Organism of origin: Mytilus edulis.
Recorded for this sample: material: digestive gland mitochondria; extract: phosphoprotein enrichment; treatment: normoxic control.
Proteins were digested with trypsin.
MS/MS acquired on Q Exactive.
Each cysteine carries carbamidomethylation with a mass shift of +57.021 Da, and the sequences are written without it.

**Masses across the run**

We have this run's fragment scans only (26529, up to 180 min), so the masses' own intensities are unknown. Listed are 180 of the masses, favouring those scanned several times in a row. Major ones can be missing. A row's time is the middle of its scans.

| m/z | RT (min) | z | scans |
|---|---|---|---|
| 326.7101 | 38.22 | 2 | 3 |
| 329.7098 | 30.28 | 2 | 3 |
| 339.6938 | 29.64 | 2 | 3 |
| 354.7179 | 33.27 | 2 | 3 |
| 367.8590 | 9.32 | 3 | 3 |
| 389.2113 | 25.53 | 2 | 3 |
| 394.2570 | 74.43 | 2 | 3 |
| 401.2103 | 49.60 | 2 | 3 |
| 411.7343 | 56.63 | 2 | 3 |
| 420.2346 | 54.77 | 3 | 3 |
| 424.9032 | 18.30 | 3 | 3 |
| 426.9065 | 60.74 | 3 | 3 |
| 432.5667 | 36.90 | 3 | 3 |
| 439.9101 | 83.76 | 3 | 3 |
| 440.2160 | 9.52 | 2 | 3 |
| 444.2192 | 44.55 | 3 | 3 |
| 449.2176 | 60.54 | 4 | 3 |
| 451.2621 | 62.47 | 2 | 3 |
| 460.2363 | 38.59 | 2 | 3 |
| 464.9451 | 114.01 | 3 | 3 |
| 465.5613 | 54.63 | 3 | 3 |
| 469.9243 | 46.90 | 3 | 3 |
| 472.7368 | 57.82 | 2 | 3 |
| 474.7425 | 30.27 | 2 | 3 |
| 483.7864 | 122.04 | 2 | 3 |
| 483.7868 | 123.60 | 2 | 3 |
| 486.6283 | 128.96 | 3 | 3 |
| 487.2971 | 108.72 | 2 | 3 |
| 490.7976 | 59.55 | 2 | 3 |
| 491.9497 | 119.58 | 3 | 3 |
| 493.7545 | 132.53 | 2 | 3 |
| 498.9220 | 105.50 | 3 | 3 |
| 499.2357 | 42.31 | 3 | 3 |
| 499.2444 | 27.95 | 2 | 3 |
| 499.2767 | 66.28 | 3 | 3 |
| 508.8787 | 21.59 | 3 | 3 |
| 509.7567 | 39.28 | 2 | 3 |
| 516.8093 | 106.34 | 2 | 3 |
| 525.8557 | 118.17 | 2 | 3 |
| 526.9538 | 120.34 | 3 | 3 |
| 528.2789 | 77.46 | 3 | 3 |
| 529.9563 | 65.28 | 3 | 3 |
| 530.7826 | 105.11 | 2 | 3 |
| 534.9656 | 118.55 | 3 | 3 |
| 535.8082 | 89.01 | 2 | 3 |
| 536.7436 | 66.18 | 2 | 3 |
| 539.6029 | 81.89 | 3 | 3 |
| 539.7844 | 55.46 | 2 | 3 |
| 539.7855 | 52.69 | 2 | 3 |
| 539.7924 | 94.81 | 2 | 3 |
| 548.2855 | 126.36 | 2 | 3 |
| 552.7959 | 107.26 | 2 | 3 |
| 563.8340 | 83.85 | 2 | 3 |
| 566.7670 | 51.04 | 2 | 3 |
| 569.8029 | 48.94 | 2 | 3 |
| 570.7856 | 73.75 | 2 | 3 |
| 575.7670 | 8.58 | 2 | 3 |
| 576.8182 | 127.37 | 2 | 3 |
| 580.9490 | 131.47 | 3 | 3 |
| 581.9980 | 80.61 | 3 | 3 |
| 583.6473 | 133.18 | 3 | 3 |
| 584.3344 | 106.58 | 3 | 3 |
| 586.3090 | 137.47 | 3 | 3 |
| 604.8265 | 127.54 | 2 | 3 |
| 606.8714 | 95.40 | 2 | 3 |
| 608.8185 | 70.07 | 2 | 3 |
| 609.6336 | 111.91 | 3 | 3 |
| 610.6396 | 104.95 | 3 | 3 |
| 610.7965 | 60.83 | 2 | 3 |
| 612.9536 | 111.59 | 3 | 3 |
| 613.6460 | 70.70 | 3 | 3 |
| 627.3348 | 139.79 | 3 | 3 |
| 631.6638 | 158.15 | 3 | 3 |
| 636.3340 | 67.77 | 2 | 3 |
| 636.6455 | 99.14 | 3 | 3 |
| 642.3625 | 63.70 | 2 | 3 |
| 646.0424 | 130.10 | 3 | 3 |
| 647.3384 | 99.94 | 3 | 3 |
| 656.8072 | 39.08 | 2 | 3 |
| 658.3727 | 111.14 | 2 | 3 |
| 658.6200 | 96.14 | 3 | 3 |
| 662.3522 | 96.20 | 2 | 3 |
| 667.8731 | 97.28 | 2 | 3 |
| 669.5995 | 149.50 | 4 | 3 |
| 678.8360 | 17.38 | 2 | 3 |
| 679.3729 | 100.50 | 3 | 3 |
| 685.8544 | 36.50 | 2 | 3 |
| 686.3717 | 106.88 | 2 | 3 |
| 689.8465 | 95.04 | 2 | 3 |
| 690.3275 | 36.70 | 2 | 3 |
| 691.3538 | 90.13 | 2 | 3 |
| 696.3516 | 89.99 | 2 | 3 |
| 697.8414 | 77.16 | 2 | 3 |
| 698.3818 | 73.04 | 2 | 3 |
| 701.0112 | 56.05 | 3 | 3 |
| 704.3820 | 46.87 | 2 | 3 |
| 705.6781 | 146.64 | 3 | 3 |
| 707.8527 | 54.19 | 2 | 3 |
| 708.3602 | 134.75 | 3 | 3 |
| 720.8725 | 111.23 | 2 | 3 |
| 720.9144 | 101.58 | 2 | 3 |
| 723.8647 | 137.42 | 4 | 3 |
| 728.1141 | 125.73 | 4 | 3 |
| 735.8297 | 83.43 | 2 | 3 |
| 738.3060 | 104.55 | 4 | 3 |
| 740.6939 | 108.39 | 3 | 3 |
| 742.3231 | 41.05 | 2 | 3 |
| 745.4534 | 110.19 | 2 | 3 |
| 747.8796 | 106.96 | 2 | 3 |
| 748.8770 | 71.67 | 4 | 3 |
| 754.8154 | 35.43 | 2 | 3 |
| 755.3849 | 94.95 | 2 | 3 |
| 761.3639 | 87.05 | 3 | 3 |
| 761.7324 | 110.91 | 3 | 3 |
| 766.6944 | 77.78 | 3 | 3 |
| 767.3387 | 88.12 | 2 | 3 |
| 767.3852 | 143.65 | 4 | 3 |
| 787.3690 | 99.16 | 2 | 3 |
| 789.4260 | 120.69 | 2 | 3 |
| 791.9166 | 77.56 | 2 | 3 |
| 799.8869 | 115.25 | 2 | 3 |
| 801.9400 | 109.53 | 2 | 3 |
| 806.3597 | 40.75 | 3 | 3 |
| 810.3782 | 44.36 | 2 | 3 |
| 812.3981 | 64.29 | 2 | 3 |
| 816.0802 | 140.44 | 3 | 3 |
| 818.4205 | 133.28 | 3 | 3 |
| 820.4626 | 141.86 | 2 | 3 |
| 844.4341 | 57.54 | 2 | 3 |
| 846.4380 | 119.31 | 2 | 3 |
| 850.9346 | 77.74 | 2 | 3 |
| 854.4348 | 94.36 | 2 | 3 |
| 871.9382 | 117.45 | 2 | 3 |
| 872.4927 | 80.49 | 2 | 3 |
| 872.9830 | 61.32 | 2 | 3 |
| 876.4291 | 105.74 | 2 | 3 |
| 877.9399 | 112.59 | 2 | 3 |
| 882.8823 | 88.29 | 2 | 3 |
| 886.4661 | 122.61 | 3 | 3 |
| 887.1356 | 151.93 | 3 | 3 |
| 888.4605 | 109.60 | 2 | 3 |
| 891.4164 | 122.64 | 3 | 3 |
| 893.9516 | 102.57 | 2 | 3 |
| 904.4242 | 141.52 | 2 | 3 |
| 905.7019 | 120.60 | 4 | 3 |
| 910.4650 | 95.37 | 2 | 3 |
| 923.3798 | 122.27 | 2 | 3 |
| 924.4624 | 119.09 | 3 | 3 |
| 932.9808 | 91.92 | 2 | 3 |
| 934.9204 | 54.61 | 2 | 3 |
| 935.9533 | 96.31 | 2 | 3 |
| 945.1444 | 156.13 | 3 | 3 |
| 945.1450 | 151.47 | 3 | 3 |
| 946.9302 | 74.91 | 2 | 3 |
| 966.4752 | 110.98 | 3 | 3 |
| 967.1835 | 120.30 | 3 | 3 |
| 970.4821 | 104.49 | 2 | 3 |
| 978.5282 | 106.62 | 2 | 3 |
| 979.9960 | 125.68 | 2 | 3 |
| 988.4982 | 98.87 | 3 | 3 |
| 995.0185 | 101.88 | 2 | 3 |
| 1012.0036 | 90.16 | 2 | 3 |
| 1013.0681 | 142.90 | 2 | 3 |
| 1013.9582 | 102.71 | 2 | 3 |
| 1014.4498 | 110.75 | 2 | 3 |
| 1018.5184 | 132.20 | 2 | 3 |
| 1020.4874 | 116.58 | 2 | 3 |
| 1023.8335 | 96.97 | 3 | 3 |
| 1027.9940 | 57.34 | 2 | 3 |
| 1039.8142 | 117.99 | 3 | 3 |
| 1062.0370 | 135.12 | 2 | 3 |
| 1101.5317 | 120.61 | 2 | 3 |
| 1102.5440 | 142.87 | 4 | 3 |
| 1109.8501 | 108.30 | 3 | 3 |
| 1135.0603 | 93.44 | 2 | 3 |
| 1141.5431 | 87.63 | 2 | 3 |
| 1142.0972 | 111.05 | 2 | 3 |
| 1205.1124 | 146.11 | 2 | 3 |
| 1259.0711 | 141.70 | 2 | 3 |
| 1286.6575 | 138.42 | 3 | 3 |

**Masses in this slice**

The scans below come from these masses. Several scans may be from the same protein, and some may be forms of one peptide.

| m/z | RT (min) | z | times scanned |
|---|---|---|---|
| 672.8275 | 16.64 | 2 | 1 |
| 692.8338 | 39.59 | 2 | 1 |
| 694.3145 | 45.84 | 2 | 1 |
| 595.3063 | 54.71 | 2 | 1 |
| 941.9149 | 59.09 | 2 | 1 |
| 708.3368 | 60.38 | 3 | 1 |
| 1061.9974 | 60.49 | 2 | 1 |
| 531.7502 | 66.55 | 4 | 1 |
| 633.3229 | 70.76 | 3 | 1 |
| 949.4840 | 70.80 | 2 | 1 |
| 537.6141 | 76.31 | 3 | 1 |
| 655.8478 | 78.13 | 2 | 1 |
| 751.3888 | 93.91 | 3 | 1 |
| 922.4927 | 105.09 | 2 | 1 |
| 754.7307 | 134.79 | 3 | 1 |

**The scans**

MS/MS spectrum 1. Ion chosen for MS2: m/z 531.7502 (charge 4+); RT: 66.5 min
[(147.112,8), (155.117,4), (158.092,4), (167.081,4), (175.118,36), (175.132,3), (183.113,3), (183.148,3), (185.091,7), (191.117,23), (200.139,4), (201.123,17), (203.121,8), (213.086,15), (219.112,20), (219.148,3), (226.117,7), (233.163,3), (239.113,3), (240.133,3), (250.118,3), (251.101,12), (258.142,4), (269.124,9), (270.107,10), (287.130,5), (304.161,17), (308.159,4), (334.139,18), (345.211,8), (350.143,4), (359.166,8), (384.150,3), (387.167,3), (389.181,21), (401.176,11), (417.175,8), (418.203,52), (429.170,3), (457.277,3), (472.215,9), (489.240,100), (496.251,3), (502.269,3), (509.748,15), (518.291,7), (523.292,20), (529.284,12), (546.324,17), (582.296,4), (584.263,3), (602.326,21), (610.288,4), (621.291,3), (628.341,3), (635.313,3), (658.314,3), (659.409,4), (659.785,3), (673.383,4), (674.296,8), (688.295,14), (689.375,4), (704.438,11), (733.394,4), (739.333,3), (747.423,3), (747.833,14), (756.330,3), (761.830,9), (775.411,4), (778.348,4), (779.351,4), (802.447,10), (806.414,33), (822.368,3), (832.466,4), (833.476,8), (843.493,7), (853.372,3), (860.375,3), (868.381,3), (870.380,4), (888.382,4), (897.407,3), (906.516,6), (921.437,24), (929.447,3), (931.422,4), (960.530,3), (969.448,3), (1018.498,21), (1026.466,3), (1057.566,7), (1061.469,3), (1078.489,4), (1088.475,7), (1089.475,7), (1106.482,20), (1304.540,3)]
Sequences that fit:
#1 FADYNKETHPN[Deamidated]GFLANER (0.99)
Source protein: RDX (MEDL_36806, A0A8S3T3C9)
Labelled peaks:
ion	m/z
y1-NH3	158.092
y1	175.118
internal-PN[Deamidated]-CO	185.091
a2	191.117
internal-PN[Deamidated]	213.086
b2	219.112
internal-TH	239.113
internal-KE-H2O	240.133
internal-KE	258.142
internal-PN[Deamidated]G	270.107
y2-NH3	287.130
y2	304.161
b3	334.139
internal-HPN[Deamidated]	350.143
y3-NH3	401.176
internal-PN[Deamidated]GF	417.175
y3	418.203
y4-NH3	472.215
y4	489.240
internal-KETH	496.251
y9^2	509.748
y5	602.326
b11^2	659.785
b12^2	688.295
b6	739.333
b13^2	761.830
y7	806.414
b7	868.381
y8	921.437
y9	1018.498
a9	1078.489
b9-H2O	1088.475
b9-H2O iso1	1089.475
b9	1106.482

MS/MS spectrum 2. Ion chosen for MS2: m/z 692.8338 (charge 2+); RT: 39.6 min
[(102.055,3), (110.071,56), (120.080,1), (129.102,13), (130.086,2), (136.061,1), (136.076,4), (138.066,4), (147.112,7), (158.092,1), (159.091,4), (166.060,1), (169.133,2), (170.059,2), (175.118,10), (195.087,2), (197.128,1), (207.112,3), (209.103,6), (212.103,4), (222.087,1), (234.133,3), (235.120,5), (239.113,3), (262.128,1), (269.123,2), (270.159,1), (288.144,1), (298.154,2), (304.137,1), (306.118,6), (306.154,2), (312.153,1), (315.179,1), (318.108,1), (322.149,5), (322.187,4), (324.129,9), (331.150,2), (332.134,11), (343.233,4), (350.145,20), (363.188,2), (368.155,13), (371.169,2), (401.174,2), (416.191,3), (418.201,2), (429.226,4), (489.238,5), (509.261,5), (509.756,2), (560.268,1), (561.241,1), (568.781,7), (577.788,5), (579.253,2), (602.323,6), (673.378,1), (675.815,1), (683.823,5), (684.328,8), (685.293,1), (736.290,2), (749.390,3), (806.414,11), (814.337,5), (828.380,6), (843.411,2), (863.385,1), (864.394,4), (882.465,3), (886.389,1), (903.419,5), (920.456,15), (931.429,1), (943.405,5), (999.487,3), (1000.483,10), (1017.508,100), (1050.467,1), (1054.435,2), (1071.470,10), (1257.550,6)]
Relative to scan 1, the neutral mass is about 739.32 Da lighter. Shared peaks include that scan's y1, y3, y4, y5 and y7.
Sequences that fit:
#1 ETHPNGFLANER (0.99)
Source protein: RDX (MEDL_36806, A0A8S3T3C9)
Labelled peaks:
ion	m/z
a1	102.055
immonium H	110.071
immonium F	120.080
y1-NH3	158.092
y1	175.118
internal-PN	212.103
internal-HP	235.120
internal-TH	239.113
internal-PNG	269.123
b3-H2O	350.145
b3	368.155
y3-NH3	401.174
internal-PNGF	416.191
y3	418.201
y4	489.238
y9^2	509.261
b5-H2O	561.241
y10-H2O^2	568.781
y10^2	577.788
b5	579.253
y5	602.323
prec-H2O^2	683.823
prec-H2O^2 iso1	684.328
y6	749.390
y7	806.414
y8-NH3	903.419
y8	920.456
y9-H2O	999.487
y9-NH3	1000.483
y9	1017.508

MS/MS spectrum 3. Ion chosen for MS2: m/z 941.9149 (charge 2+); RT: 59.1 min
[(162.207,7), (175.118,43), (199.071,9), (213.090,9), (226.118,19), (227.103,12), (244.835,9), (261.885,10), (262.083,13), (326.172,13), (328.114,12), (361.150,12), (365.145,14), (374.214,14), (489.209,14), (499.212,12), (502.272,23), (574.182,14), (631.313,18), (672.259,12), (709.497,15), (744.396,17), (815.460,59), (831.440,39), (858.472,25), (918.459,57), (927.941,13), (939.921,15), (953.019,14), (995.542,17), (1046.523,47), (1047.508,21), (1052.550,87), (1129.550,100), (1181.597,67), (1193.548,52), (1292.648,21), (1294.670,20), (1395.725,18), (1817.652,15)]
Sequences that fit:
#1 ESEMNVM[Oxidation]QSSLEQAQR (0.99)
Source protein: RDX (MEDL_36806, A0A8S3T3C9)
Labelled peaks:
ion	m/z
y1	175.118
b2-H2O	199.071
b3-H2O	328.114
internal-NVM[Oxidation]	361.150
y3	374.214
internal-NVM[Oxidation]Q	489.209
y4	502.272
b5-NH3	574.182
y5	631.313
b6-H2O	672.259
y6	744.396
y8	918.459
y9	1046.523
y10-CH4SO	1129.550
y10	1193.548

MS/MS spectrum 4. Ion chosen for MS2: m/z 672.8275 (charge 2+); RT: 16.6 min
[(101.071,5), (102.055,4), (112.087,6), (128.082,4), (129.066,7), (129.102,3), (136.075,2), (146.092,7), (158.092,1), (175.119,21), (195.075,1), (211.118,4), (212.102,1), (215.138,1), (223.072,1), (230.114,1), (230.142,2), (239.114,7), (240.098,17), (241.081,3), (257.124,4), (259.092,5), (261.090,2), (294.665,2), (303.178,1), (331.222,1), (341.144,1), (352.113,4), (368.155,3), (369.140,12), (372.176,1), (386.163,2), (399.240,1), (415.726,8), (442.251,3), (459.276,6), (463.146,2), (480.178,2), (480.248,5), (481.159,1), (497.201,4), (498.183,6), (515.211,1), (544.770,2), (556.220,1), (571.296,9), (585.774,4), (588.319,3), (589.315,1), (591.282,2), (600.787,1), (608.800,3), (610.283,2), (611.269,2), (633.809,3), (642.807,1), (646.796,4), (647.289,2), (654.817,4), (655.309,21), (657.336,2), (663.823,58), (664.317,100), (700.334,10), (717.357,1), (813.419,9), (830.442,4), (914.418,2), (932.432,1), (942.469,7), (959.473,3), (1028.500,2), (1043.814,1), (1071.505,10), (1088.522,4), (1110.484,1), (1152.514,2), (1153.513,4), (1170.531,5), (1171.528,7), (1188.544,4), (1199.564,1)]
Sequences that fit:
#1 QQEELEEQRR (0.99)
Source protein: RDX (MEDL_36806, A0A8S3T3C9)
Labelled peaks:
ion	m/z
a1	101.071
immonium E	102.055
immonium R-NH3	112.087
y1-NH3	158.092
y1	175.119
b2-H2O	239.114
b2-NH3	240.098
internal-EE-H2O	241.081
b2	257.124
internal-EE	259.092
y2	331.222
b3-H2O	368.155
b3-NH3	369.140
internal-EEL	372.176
b3	386.163
y6^2	415.726
y3-NH3	442.251
y3	459.276
y7^2	480.248
b4-H2O	497.201
b4-NH3	498.183
b4	515.211
y8^2	544.770
y4-NH3	571.296
b9^2	585.774
y4	588.319
y9^2	608.800
b5-H2O	610.283
b5-NH3	611.269
prec-H2O^2	663.823
prec-NH3^2	664.317
y5-NH3	700.334
y5	717.357
y6-NH3	813.419
y6	830.442
y7-NH3	942.469
y7	959.473
y8-NH3	1071.505
y8	1088.522
b9-H2O	1152.514
b9-NH3	1153.513
b9	1170.531
b9 iso1	1171.528
y9-NH3	1199.564

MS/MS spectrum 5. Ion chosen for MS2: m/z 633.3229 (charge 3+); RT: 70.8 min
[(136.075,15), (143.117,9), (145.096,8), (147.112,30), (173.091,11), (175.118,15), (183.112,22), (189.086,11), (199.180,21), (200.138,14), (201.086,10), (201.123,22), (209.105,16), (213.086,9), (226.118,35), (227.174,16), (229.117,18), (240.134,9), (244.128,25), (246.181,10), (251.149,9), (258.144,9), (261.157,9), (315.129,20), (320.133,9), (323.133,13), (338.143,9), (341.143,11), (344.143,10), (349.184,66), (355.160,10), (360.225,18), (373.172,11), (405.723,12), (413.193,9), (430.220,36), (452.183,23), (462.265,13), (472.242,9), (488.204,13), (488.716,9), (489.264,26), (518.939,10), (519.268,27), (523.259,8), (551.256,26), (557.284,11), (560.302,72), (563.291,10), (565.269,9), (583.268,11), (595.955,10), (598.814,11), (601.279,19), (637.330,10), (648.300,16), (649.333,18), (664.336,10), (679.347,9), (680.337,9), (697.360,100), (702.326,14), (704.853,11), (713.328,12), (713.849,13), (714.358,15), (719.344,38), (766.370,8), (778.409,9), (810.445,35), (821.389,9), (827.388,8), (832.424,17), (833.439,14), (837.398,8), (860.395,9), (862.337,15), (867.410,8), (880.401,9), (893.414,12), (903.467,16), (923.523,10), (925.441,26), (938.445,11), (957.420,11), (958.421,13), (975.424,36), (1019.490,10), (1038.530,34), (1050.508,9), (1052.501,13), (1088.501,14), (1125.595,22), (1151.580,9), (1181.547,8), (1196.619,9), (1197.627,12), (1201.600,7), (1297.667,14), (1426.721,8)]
Sequences that fit:
#1 IDDKETASDLLHAENVK (0.99)
Source protein: RDX (MEDL_36806, A0A8S3T3C9)
Labelled peaks:
ion	m/z
internal-TA-CO	145.096
y1	147.112
internal-TA	173.091
internal-LL-CO	199.180
internal-AE	201.086
a2	201.123
internal-LL	227.174
b2	229.117
internal-KE-H2O	240.134
internal-DK	244.128
y2	246.181
internal-LH	251.149
internal-KE	258.144
internal-AEN	315.129
internal-HAE-H2O	320.133
internal-HAE	338.143
b3	344.143
y6^2	349.184
internal-DKE-H2O	355.160
y3	360.225
internal-DKE	373.172
y7^2	405.723
internal-HAEN	452.183
y8^2	462.265
b4	472.242
y4	489.264
y14^3	518.939
y15^3	557.284
y5	560.302
y10^2	563.291
b5-H2O	583.268
y11^2	598.814
b5	601.279
y12^2	649.333
y6-H2O	679.347
y6-NH3	680.337
y6	697.360
b6	702.326
y13-H2O^2	704.853
y13^2	713.849
y7	810.445
b8	860.395
b16-H2O^2	867.410
y8	923.523
b9-H2O	957.420
b9-H2O iso1	958.421
b9	975.424
b10	1088.501
y10	1125.595
y11	1196.619
y11 iso1	1197.627
b11	1201.600
y12	1297.667
y13	1426.721

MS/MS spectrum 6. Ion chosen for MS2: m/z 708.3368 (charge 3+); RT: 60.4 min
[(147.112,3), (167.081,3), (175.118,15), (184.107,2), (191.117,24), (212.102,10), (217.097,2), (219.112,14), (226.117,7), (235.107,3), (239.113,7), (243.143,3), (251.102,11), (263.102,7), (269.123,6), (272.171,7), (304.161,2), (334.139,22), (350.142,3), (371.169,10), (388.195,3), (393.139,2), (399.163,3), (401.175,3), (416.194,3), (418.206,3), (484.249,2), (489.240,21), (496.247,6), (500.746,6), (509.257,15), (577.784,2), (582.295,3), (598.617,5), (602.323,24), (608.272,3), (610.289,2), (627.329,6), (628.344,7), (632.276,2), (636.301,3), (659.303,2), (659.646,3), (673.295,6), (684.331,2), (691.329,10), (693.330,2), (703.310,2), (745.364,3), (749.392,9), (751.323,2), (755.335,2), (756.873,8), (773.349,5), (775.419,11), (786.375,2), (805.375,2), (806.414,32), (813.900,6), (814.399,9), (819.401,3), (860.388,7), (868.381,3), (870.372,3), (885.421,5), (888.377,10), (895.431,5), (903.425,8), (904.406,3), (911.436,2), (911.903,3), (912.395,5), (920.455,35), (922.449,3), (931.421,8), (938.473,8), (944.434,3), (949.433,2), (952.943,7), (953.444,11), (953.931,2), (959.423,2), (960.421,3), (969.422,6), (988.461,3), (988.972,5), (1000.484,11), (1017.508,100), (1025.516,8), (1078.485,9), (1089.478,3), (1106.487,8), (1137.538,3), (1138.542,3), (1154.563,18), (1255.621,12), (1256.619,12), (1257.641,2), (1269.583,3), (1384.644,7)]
Relative to scan 1, the neutral mass is about 0.98 Da lighter. Recurring here: that scan's b7, b9, y1, y2, y3, y4, y5 and y7. Shifted by that mass, divided by the ion's charge: scan 1's y8 to 920.455, y9 to 1017.508, y9^2 to 509.257.
Sequences that fit:
#1 FADYNKETHPNGFLANER (0.99)
Source protein: RDX (MEDL_36806, A0A8S3T3C9)
Labelled peaks:
ion	m/z
y1	175.118
internal-PN-CO	184.107
a2	191.117
internal-PN	212.102
b2	219.112
internal-TH	239.113
internal-NK	243.143
internal-PNG	269.123
y2	304.161
b3	334.139
internal-DYN	393.139
y3-NH3	401.175
internal-PNGF	416.194
y3	418.206
y4	489.240
internal-KETH	496.247
y9-NH3^2	500.746
y9^2	509.257
y10^2	577.784
y5	602.323
y6	749.392
y13^2	756.873
y7	806.414
y14^2	813.900
y14^2 iso1	814.399
b7	868.381
y15^2	895.431
y8-NH3	903.425
y8	920.455
y16-NH3^2	944.434
y16^2	952.943
y16^2 iso1	953.444
b8	969.422
y17^2	988.461
y9-NH3	1000.484
y9	1017.508
a9	1078.485
b9	1106.487
y10-NH3	1137.538
y10-NH3 iso1	1138.542
y10	1154.563
y11	1255.621
y11 iso1	1256.619
y12	1384.644

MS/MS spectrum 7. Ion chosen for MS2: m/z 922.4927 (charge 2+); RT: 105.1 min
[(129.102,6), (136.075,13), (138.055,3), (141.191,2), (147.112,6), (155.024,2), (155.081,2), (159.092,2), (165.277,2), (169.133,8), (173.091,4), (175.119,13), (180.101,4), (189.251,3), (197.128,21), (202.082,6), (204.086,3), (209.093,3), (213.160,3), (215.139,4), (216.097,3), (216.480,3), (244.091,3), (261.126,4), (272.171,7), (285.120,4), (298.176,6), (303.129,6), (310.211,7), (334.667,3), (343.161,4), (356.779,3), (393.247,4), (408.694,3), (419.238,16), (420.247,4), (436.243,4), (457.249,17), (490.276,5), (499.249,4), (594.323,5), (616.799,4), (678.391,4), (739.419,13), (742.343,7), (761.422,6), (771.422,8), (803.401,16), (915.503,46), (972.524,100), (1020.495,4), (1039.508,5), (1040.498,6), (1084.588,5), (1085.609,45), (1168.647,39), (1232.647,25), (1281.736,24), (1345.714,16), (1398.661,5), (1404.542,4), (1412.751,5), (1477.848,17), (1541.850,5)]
Sequences that fit:
#1 SNTPVIM[Oxidation]IGPGTGLAPFR (0.99)
Source protein: NADPH--hemoprotein reductase (MEDL_60380, A0A8S3V3X2)
Labelled peaks:
ion	m/z
internal-GP	155.081
internal-PV-CO	169.133
y1	175.119
internal-PV	197.128
b2	202.082
internal-VI	213.160
internal-NT	216.097
internal-IM[Oxidation]	261.126
b3-H2O	285.120
internal-TPV	298.176
b3	303.129
internal-PVI	310.211
y3	419.238
internal-PVIM[Oxidation]	457.249
y4	490.276
b5	499.249
b6-H2O	594.323
b7-NH3	742.343
y7	761.422
y15^2	771.422
y9	915.503
y10	972.524
y11	1085.609
y12-CH4SO	1168.647
y12	1232.647
y13-CH4SO	1281.736
y13	1345.714
y15-CH4SO	1477.848
y15	1541.850

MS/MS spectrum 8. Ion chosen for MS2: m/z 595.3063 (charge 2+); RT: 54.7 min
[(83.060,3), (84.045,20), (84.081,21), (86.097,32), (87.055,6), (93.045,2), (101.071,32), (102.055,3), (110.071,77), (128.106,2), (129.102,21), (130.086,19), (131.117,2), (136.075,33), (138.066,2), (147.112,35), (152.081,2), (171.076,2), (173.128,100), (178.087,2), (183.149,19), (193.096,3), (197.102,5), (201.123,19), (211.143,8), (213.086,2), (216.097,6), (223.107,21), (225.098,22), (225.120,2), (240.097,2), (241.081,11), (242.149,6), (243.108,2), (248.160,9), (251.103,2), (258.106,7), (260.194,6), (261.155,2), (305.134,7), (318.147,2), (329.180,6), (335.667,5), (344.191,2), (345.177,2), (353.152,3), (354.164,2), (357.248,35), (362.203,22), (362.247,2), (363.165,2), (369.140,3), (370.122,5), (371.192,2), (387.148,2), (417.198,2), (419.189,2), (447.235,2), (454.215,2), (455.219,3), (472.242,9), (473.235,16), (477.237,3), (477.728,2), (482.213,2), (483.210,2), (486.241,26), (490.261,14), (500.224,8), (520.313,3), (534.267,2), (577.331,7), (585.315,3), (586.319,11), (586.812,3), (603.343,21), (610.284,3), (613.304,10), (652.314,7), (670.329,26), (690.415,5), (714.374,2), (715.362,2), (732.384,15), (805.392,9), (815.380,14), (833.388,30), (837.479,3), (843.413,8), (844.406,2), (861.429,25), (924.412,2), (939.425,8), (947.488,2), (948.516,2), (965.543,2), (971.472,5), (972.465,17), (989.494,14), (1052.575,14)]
Sequences that fit:
#1 SLQEELQNTK (0.99)
Source protein: RDX (MEDL_36806, A0A8S3T3C9)
Labelled peaks:
ion	m/z
immonium E-H2O	84.045
immonium K-NH3	84.081
immonium L/I	86.097
immonium N	87.055
immonium Q	101.071
immonium E	102.055
y1-H2O	129.102
y1-NH3	130.086
y1	147.112
a2	173.128
b2	201.123
internal-NT	216.097
internal-QE-H2O	240.097
internal-LQ	242.149
internal-QN	243.108
y2	248.160
internal-QE	258.106
b3	329.180
y3-H2O	344.191
y3-NH3	345.177
y3	362.203
internal-QEE-H2O	369.140
internal-LQE	371.192
internal-QEE	387.148
y4-NH3	473.235
y8-H2O^2	486.241
y4	490.261
y5-NH3	586.319
y5	603.343
y6-H2O	714.374
y6-NH3	715.362
y6	732.384
y7-H2O	843.413
y7-NH3	844.406
y7	861.429
y8-H2O	971.472
y8-NH3	972.465
y8	989.494
Another precursor seems to contribute: HSQFIGYPIK, 2+, precursor 595.32. Ions: b2 225.098, y2 260.194, y3 357.248, b4 500.224, y4 520.313, y5 577.331, b5 613.304, b6 670.329, y6 690.415, b7 833.388, y7 837.479, y8 965.543, y9 1052.575

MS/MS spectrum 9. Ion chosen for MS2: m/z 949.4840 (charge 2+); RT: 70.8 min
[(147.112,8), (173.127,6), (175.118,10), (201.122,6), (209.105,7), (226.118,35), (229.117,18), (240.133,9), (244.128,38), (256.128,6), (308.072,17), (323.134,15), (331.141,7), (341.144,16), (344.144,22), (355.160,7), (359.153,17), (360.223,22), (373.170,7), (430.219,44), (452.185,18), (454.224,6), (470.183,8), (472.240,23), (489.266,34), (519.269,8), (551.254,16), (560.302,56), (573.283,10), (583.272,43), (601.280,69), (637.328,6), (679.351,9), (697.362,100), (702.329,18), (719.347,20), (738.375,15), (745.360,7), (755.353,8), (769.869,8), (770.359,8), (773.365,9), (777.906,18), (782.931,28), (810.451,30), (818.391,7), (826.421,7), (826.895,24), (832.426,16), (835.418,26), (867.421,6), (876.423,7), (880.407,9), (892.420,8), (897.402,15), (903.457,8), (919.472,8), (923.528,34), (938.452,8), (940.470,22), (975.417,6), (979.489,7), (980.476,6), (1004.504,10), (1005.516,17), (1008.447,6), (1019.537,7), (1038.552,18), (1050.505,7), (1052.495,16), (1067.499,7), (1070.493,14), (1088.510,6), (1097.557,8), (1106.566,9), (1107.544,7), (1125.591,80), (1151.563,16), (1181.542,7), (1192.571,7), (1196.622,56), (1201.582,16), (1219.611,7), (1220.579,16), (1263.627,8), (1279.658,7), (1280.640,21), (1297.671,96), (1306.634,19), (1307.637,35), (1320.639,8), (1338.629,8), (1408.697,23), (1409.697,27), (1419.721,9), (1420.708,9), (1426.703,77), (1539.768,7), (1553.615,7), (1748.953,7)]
Same neutral mass as scan 5, at another charge and at about the same time. The peaks in common include that scan's y5, y6, y7, y8, y10, y11, y12 and y13.
Sequences that fit:
#1 IDDKETASDLLHAENVK (0.90)
Source protein: RDX (MEDL_36806, A0A8S3T3C9)
Labelled peaks:
ion	m/z
y1	147.112
a2	201.122
internal-HA	209.105
b2	229.117
internal-DK	244.128
b3	344.144
internal-DKE-H2O	355.160
internal-DDK	359.153
y3	360.223
internal-DKE	373.170
internal-HAEN	452.185
b4-H2O	454.224
b4	472.240
y4	489.266
y5	560.302
a5	573.283
b5-H2O	583.272
b5	601.280
y6-H2O	679.351
y6	697.362
b6	702.329
b7-H2O	755.353
b14^2	769.869
b7	773.365
y14^2	777.906
y7	810.451
y15-H2O^2	826.421
b15^2	826.895
y15^2	835.418
b16-H2O^2	867.421
b16^2	876.423
y8	923.528
prec-H2O^2	940.470
b9	975.417
y9	1038.552
b10-H2O	1070.493
b10	1088.510
y10	1125.591
y11	1196.622
b11	1201.582
y12-H2O	1279.658
y12-NH3	1280.640
y12	1297.671
b12-H2O	1320.639
y13-H2O	1408.697
b13	1409.697
y13	1426.703

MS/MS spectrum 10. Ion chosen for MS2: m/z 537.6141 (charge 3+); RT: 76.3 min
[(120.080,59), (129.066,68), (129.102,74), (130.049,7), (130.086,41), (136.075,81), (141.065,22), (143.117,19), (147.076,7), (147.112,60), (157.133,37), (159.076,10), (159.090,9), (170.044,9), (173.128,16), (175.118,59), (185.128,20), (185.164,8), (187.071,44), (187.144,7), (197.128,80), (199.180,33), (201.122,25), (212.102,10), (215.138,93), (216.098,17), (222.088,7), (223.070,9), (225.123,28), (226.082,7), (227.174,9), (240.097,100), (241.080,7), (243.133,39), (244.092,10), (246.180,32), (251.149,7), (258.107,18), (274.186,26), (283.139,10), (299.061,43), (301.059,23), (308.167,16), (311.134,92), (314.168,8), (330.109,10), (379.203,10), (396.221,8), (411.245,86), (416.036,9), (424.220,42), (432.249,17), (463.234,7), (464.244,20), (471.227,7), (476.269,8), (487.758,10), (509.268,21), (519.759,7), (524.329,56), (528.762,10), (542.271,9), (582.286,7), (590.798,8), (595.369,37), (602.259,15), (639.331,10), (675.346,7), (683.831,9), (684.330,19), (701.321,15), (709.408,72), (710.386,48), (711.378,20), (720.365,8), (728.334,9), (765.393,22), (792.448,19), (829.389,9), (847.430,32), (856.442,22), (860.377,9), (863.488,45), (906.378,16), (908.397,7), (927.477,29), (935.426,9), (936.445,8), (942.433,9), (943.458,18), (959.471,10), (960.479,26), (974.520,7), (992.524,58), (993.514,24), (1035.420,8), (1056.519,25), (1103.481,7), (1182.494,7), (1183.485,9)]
Sequences that fit:
#1 EQALIEAM[Oxidation]NAIHVR (0.99)
Source protein: RDX (MEDL_36806, A0A8S3T3C9)
Labelled peaks:
ion	m/z
y1	175.118
b2-H2O	240.097
b2-NH3	241.080
b2	258.107
y2	274.186
b3-H2O	311.134
internal-IEA	314.168
y3	411.245
b4-H2O	424.220
y8^2	464.244
y9-H2O^2	519.759
y4	524.329
y9^2	528.762
y5	595.369
y6	709.408
y7-CH4SO	792.448
y7	856.442
y8	927.477
y9-CH4SO	992.524
y9	1056.519

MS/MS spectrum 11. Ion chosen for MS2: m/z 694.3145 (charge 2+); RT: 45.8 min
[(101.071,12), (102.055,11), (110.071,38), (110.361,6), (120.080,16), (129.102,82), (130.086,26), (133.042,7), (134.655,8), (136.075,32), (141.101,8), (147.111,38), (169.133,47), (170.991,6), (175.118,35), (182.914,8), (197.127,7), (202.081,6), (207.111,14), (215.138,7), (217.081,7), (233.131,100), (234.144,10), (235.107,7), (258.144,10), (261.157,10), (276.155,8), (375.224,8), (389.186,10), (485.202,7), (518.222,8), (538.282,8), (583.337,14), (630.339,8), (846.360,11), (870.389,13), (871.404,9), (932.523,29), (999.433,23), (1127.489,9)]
Sequences that fit:
#1 M[Oxidation]IQEACTYVEK (0.99)
Source protein: PSMD12 (MEDL_23146, A0A8S3RQD4)
Labelled peaks:
ion	m/z
immonium Q	101.071
immonium E	102.055
y1-H2O	129.102
y1-NH3	130.086
immonium C(cam)	133.042
immonium Y	136.075
y1	147.111
b2-CH4SO	197.127
a2	233.131
y2-H2O	258.144
y2	276.155
y3	375.224
b3	389.186
b4	518.222
y4	538.282
y7	870.389
y8	999.433
y9	1127.489

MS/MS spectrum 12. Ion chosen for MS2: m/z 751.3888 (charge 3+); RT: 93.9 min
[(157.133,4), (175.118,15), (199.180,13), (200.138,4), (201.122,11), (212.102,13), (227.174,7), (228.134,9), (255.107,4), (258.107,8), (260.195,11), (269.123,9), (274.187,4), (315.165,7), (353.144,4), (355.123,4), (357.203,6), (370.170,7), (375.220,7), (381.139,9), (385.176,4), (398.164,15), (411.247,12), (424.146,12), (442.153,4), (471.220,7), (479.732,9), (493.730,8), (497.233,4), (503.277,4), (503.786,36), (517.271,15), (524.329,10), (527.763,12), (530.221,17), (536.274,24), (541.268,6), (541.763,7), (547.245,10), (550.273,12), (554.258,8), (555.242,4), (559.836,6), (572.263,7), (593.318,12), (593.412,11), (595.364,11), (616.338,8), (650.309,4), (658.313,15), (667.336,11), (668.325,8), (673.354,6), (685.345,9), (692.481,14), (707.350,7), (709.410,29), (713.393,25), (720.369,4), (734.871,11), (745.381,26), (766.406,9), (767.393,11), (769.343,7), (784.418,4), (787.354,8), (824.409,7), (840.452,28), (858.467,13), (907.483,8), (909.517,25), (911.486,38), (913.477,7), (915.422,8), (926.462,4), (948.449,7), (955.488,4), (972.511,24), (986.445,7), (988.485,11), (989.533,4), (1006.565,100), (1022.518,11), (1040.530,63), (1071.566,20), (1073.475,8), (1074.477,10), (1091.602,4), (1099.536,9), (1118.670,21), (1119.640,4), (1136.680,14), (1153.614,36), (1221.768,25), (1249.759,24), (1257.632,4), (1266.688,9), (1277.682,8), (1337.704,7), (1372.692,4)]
Compared with scan 10, the neutral mass is about 641.32 Da heavier. Shared peaks include that scan's y1, y2, y3, y4, y5 and y6.
Sequences that fit:
#1 DREEKEQALIEAMNAIHVR (0.99)
Source protein: RDX (MEDL_36806, A0A8S3T3C9)
Labelled peaks:
ion	m/z
y1	175.118
b2-NH3	255.107
y2	274.187
b6-H2O^2	385.176
y3	411.247
b8^2	493.730
y4	524.329
b4	530.221
b9-H2O^2	541.268
b9-NH3^2	541.763
b9^2	550.273
y5	595.364
b5	658.313
y6	709.410
prec-H2O^3	745.381
b6-H2O	769.343
b6	787.354
y7	840.452
y8	911.486
b7	915.422
b8	986.445
y9-H2O	1022.518
y9	1040.530
b9	1099.536
y10	1153.614
y11	1266.688

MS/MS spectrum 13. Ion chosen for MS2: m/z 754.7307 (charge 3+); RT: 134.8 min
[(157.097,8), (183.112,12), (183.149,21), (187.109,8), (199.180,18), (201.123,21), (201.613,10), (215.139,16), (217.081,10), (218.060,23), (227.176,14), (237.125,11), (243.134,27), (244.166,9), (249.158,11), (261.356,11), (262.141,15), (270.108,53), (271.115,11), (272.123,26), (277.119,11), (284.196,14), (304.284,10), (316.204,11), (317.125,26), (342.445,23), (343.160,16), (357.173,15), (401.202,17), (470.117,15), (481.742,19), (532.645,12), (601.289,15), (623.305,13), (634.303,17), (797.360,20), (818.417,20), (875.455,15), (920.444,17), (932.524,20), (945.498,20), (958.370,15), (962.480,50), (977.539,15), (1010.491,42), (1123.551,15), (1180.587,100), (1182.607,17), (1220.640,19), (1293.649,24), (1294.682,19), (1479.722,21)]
Sequences that fit:
#1 GTELLLGVDALGLNVYEKDDK (0.99)
Source protein: RDX (MEDL_36806, A0A8S3T3C9)
Labelled peaks:
ion	m/z
y2	262.141
b3-H2O	270.108
internal-GVD	272.123
internal-LLG	284.196
internal-GVDA	343.160
internal-DALG	357.173
b4	401.202
y5	634.303
y6	797.360
y15^2	818.417
y8	1010.491
y9	1123.551
y10	1180.587
y11	1293.649
y13	1479.722

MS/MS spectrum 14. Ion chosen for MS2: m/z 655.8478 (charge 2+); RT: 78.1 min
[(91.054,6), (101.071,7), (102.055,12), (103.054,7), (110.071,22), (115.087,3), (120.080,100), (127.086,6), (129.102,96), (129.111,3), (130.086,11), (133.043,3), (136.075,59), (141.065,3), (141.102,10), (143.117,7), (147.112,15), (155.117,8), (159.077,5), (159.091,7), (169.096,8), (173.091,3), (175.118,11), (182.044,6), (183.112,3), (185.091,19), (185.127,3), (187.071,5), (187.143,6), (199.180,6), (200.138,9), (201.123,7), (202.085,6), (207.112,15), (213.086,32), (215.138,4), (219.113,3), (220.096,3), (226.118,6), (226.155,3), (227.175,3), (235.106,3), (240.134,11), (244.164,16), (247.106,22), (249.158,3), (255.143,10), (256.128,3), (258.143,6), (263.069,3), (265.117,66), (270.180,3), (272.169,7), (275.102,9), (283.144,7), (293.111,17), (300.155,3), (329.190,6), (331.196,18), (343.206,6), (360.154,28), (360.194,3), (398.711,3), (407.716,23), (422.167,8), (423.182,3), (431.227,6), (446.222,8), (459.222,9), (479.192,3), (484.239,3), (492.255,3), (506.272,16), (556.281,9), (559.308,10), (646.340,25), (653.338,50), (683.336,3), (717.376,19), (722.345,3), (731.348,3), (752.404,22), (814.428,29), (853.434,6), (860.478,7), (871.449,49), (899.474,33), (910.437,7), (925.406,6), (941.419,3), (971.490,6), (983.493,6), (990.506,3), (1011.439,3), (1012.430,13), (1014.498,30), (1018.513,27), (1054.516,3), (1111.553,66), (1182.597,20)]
Sequences that fit:
#1 KAPDFVFYAPR (0.99)
Source protein: RDX (MEDL_36806, A0A8S3T3C9)
Labelled peaks:
ion	m/z
immonium F	120.080
immonium R	129.111
immonium Y	136.075
y1	175.118
b2-NH3	183.112
b2	200.138
y2-NH3	255.143
y2	272.169
y3	343.206
internal-PDF	360.154
internal-PDFV	459.222
y4	506.272
y9^2	556.281
y5	653.338
y6	752.404
y7	899.474
y8	1014.498
y9	1111.553
y10	1182.597
Another precursor seems to contribute: EYFGPASLDSPK, 2+, precursor 655.82. Ions: y1 147.112, y2 244.164, b2 293.111, y3 331.196, y4 446.222, y5 559.308, y6 646.340, y7 717.376, y8 814.428, y9 871.449, y10 1018.513

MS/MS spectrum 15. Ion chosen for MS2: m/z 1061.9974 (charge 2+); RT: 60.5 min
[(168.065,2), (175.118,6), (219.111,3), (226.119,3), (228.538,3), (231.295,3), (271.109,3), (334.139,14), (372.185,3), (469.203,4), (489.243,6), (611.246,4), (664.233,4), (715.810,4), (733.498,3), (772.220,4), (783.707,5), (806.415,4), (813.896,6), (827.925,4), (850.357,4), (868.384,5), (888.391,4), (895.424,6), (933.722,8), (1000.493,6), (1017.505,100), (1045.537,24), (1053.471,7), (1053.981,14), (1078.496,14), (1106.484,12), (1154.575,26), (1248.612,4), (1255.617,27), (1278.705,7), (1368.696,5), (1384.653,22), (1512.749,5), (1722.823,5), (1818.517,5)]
Same neutral mass as scan 6, in a different charge state and at about the same time. Shared peaks include scan 6's y4, y7, y9, y10, y11, y12, y14^2 and y15^2.
Sequences that fit:
#1 FADYNKETHPNGFLANER (0.99)
Source protein: RDX (MEDL_36806, A0A8S3T3C9)
Labelled peaks:
ion	m/z
y1	175.118
b2	219.111
b3	334.139
internal-NKE	372.185
y4	489.243
b5	611.246
y7	806.415
y14^2	813.896
b7-H2O	850.357
b7	868.384
y15^2	895.424
y9-NH3	1000.493
y9	1017.505
prec-NH3^2	1053.471
prec-NH3^2 iso1	1053.981
a9	1078.496
b9	1106.484
y10	1154.575
y11	1255.617
y12	1384.653
y13	1512.749

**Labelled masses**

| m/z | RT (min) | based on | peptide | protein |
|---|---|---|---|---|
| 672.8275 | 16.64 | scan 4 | QQEELEEQRR | RDX (A0A8S3T3C9) |
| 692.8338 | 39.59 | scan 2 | ETHPNGFLANER | RDX (A0A8S3T3C9) |
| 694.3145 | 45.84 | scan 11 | M[Oxidation]IQEACTYVEK | PSMD12 (A0A8S3RQD4) |
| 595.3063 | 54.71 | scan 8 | SLQEELQNTK | RDX (A0A8S3T3C9) |
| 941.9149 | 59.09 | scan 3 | ESEMNVM[Oxidation]QSSLEQAQR | RDX (A0A8S3T3C9) |
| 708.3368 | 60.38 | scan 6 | FADYNKETHPNGFLANER | RDX (A0A8S3T3C9) |
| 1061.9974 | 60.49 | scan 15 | FADYNKETHPNGFLANER | RDX (A0A8S3T3C9) |
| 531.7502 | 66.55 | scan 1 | FADYNKETHPN[Deamidated]GFLANER | RDX (A0A8S3T3C9) |
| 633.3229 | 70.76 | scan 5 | IDDKETASDLLHAENVK | RDX (A0A8S3T3C9) |
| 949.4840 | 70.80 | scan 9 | IDDKETASDLLHAENVK | RDX (A0A8S3T3C9) |
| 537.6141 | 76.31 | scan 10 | EQALIEAM[Oxidation]NAIHVR | RDX (A0A8S3T3C9) |
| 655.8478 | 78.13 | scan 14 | KAPDFVFYAPR | RDX (A0A8S3T3C9) |
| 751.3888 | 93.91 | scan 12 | DREEKEQALIEAMNAIHVR | RDX (A0A8S3T3C9) |
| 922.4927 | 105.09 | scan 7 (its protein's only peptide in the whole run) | SNTPVIM[Oxidation]IGPGTGLAPFR | NADPH--hemoprotein reductase (A0A8S3V3X2) (rests on one peptide) |
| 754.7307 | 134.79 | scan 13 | GTELLLGVDALGLNVYEKDDK | RDX (A0A8S3T3C9) |

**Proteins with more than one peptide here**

- Scans 1, 2, 3, 4, 5, 6, 8, 9, 10, 12, 13, 14 and 15: 10 peptides of RDX (MEDL_36806, A0A8S3T3C9). These scans cover residues 134-151, 213-233, 263-273, 378-387, 432-466 and 552-578 of its 605 residues.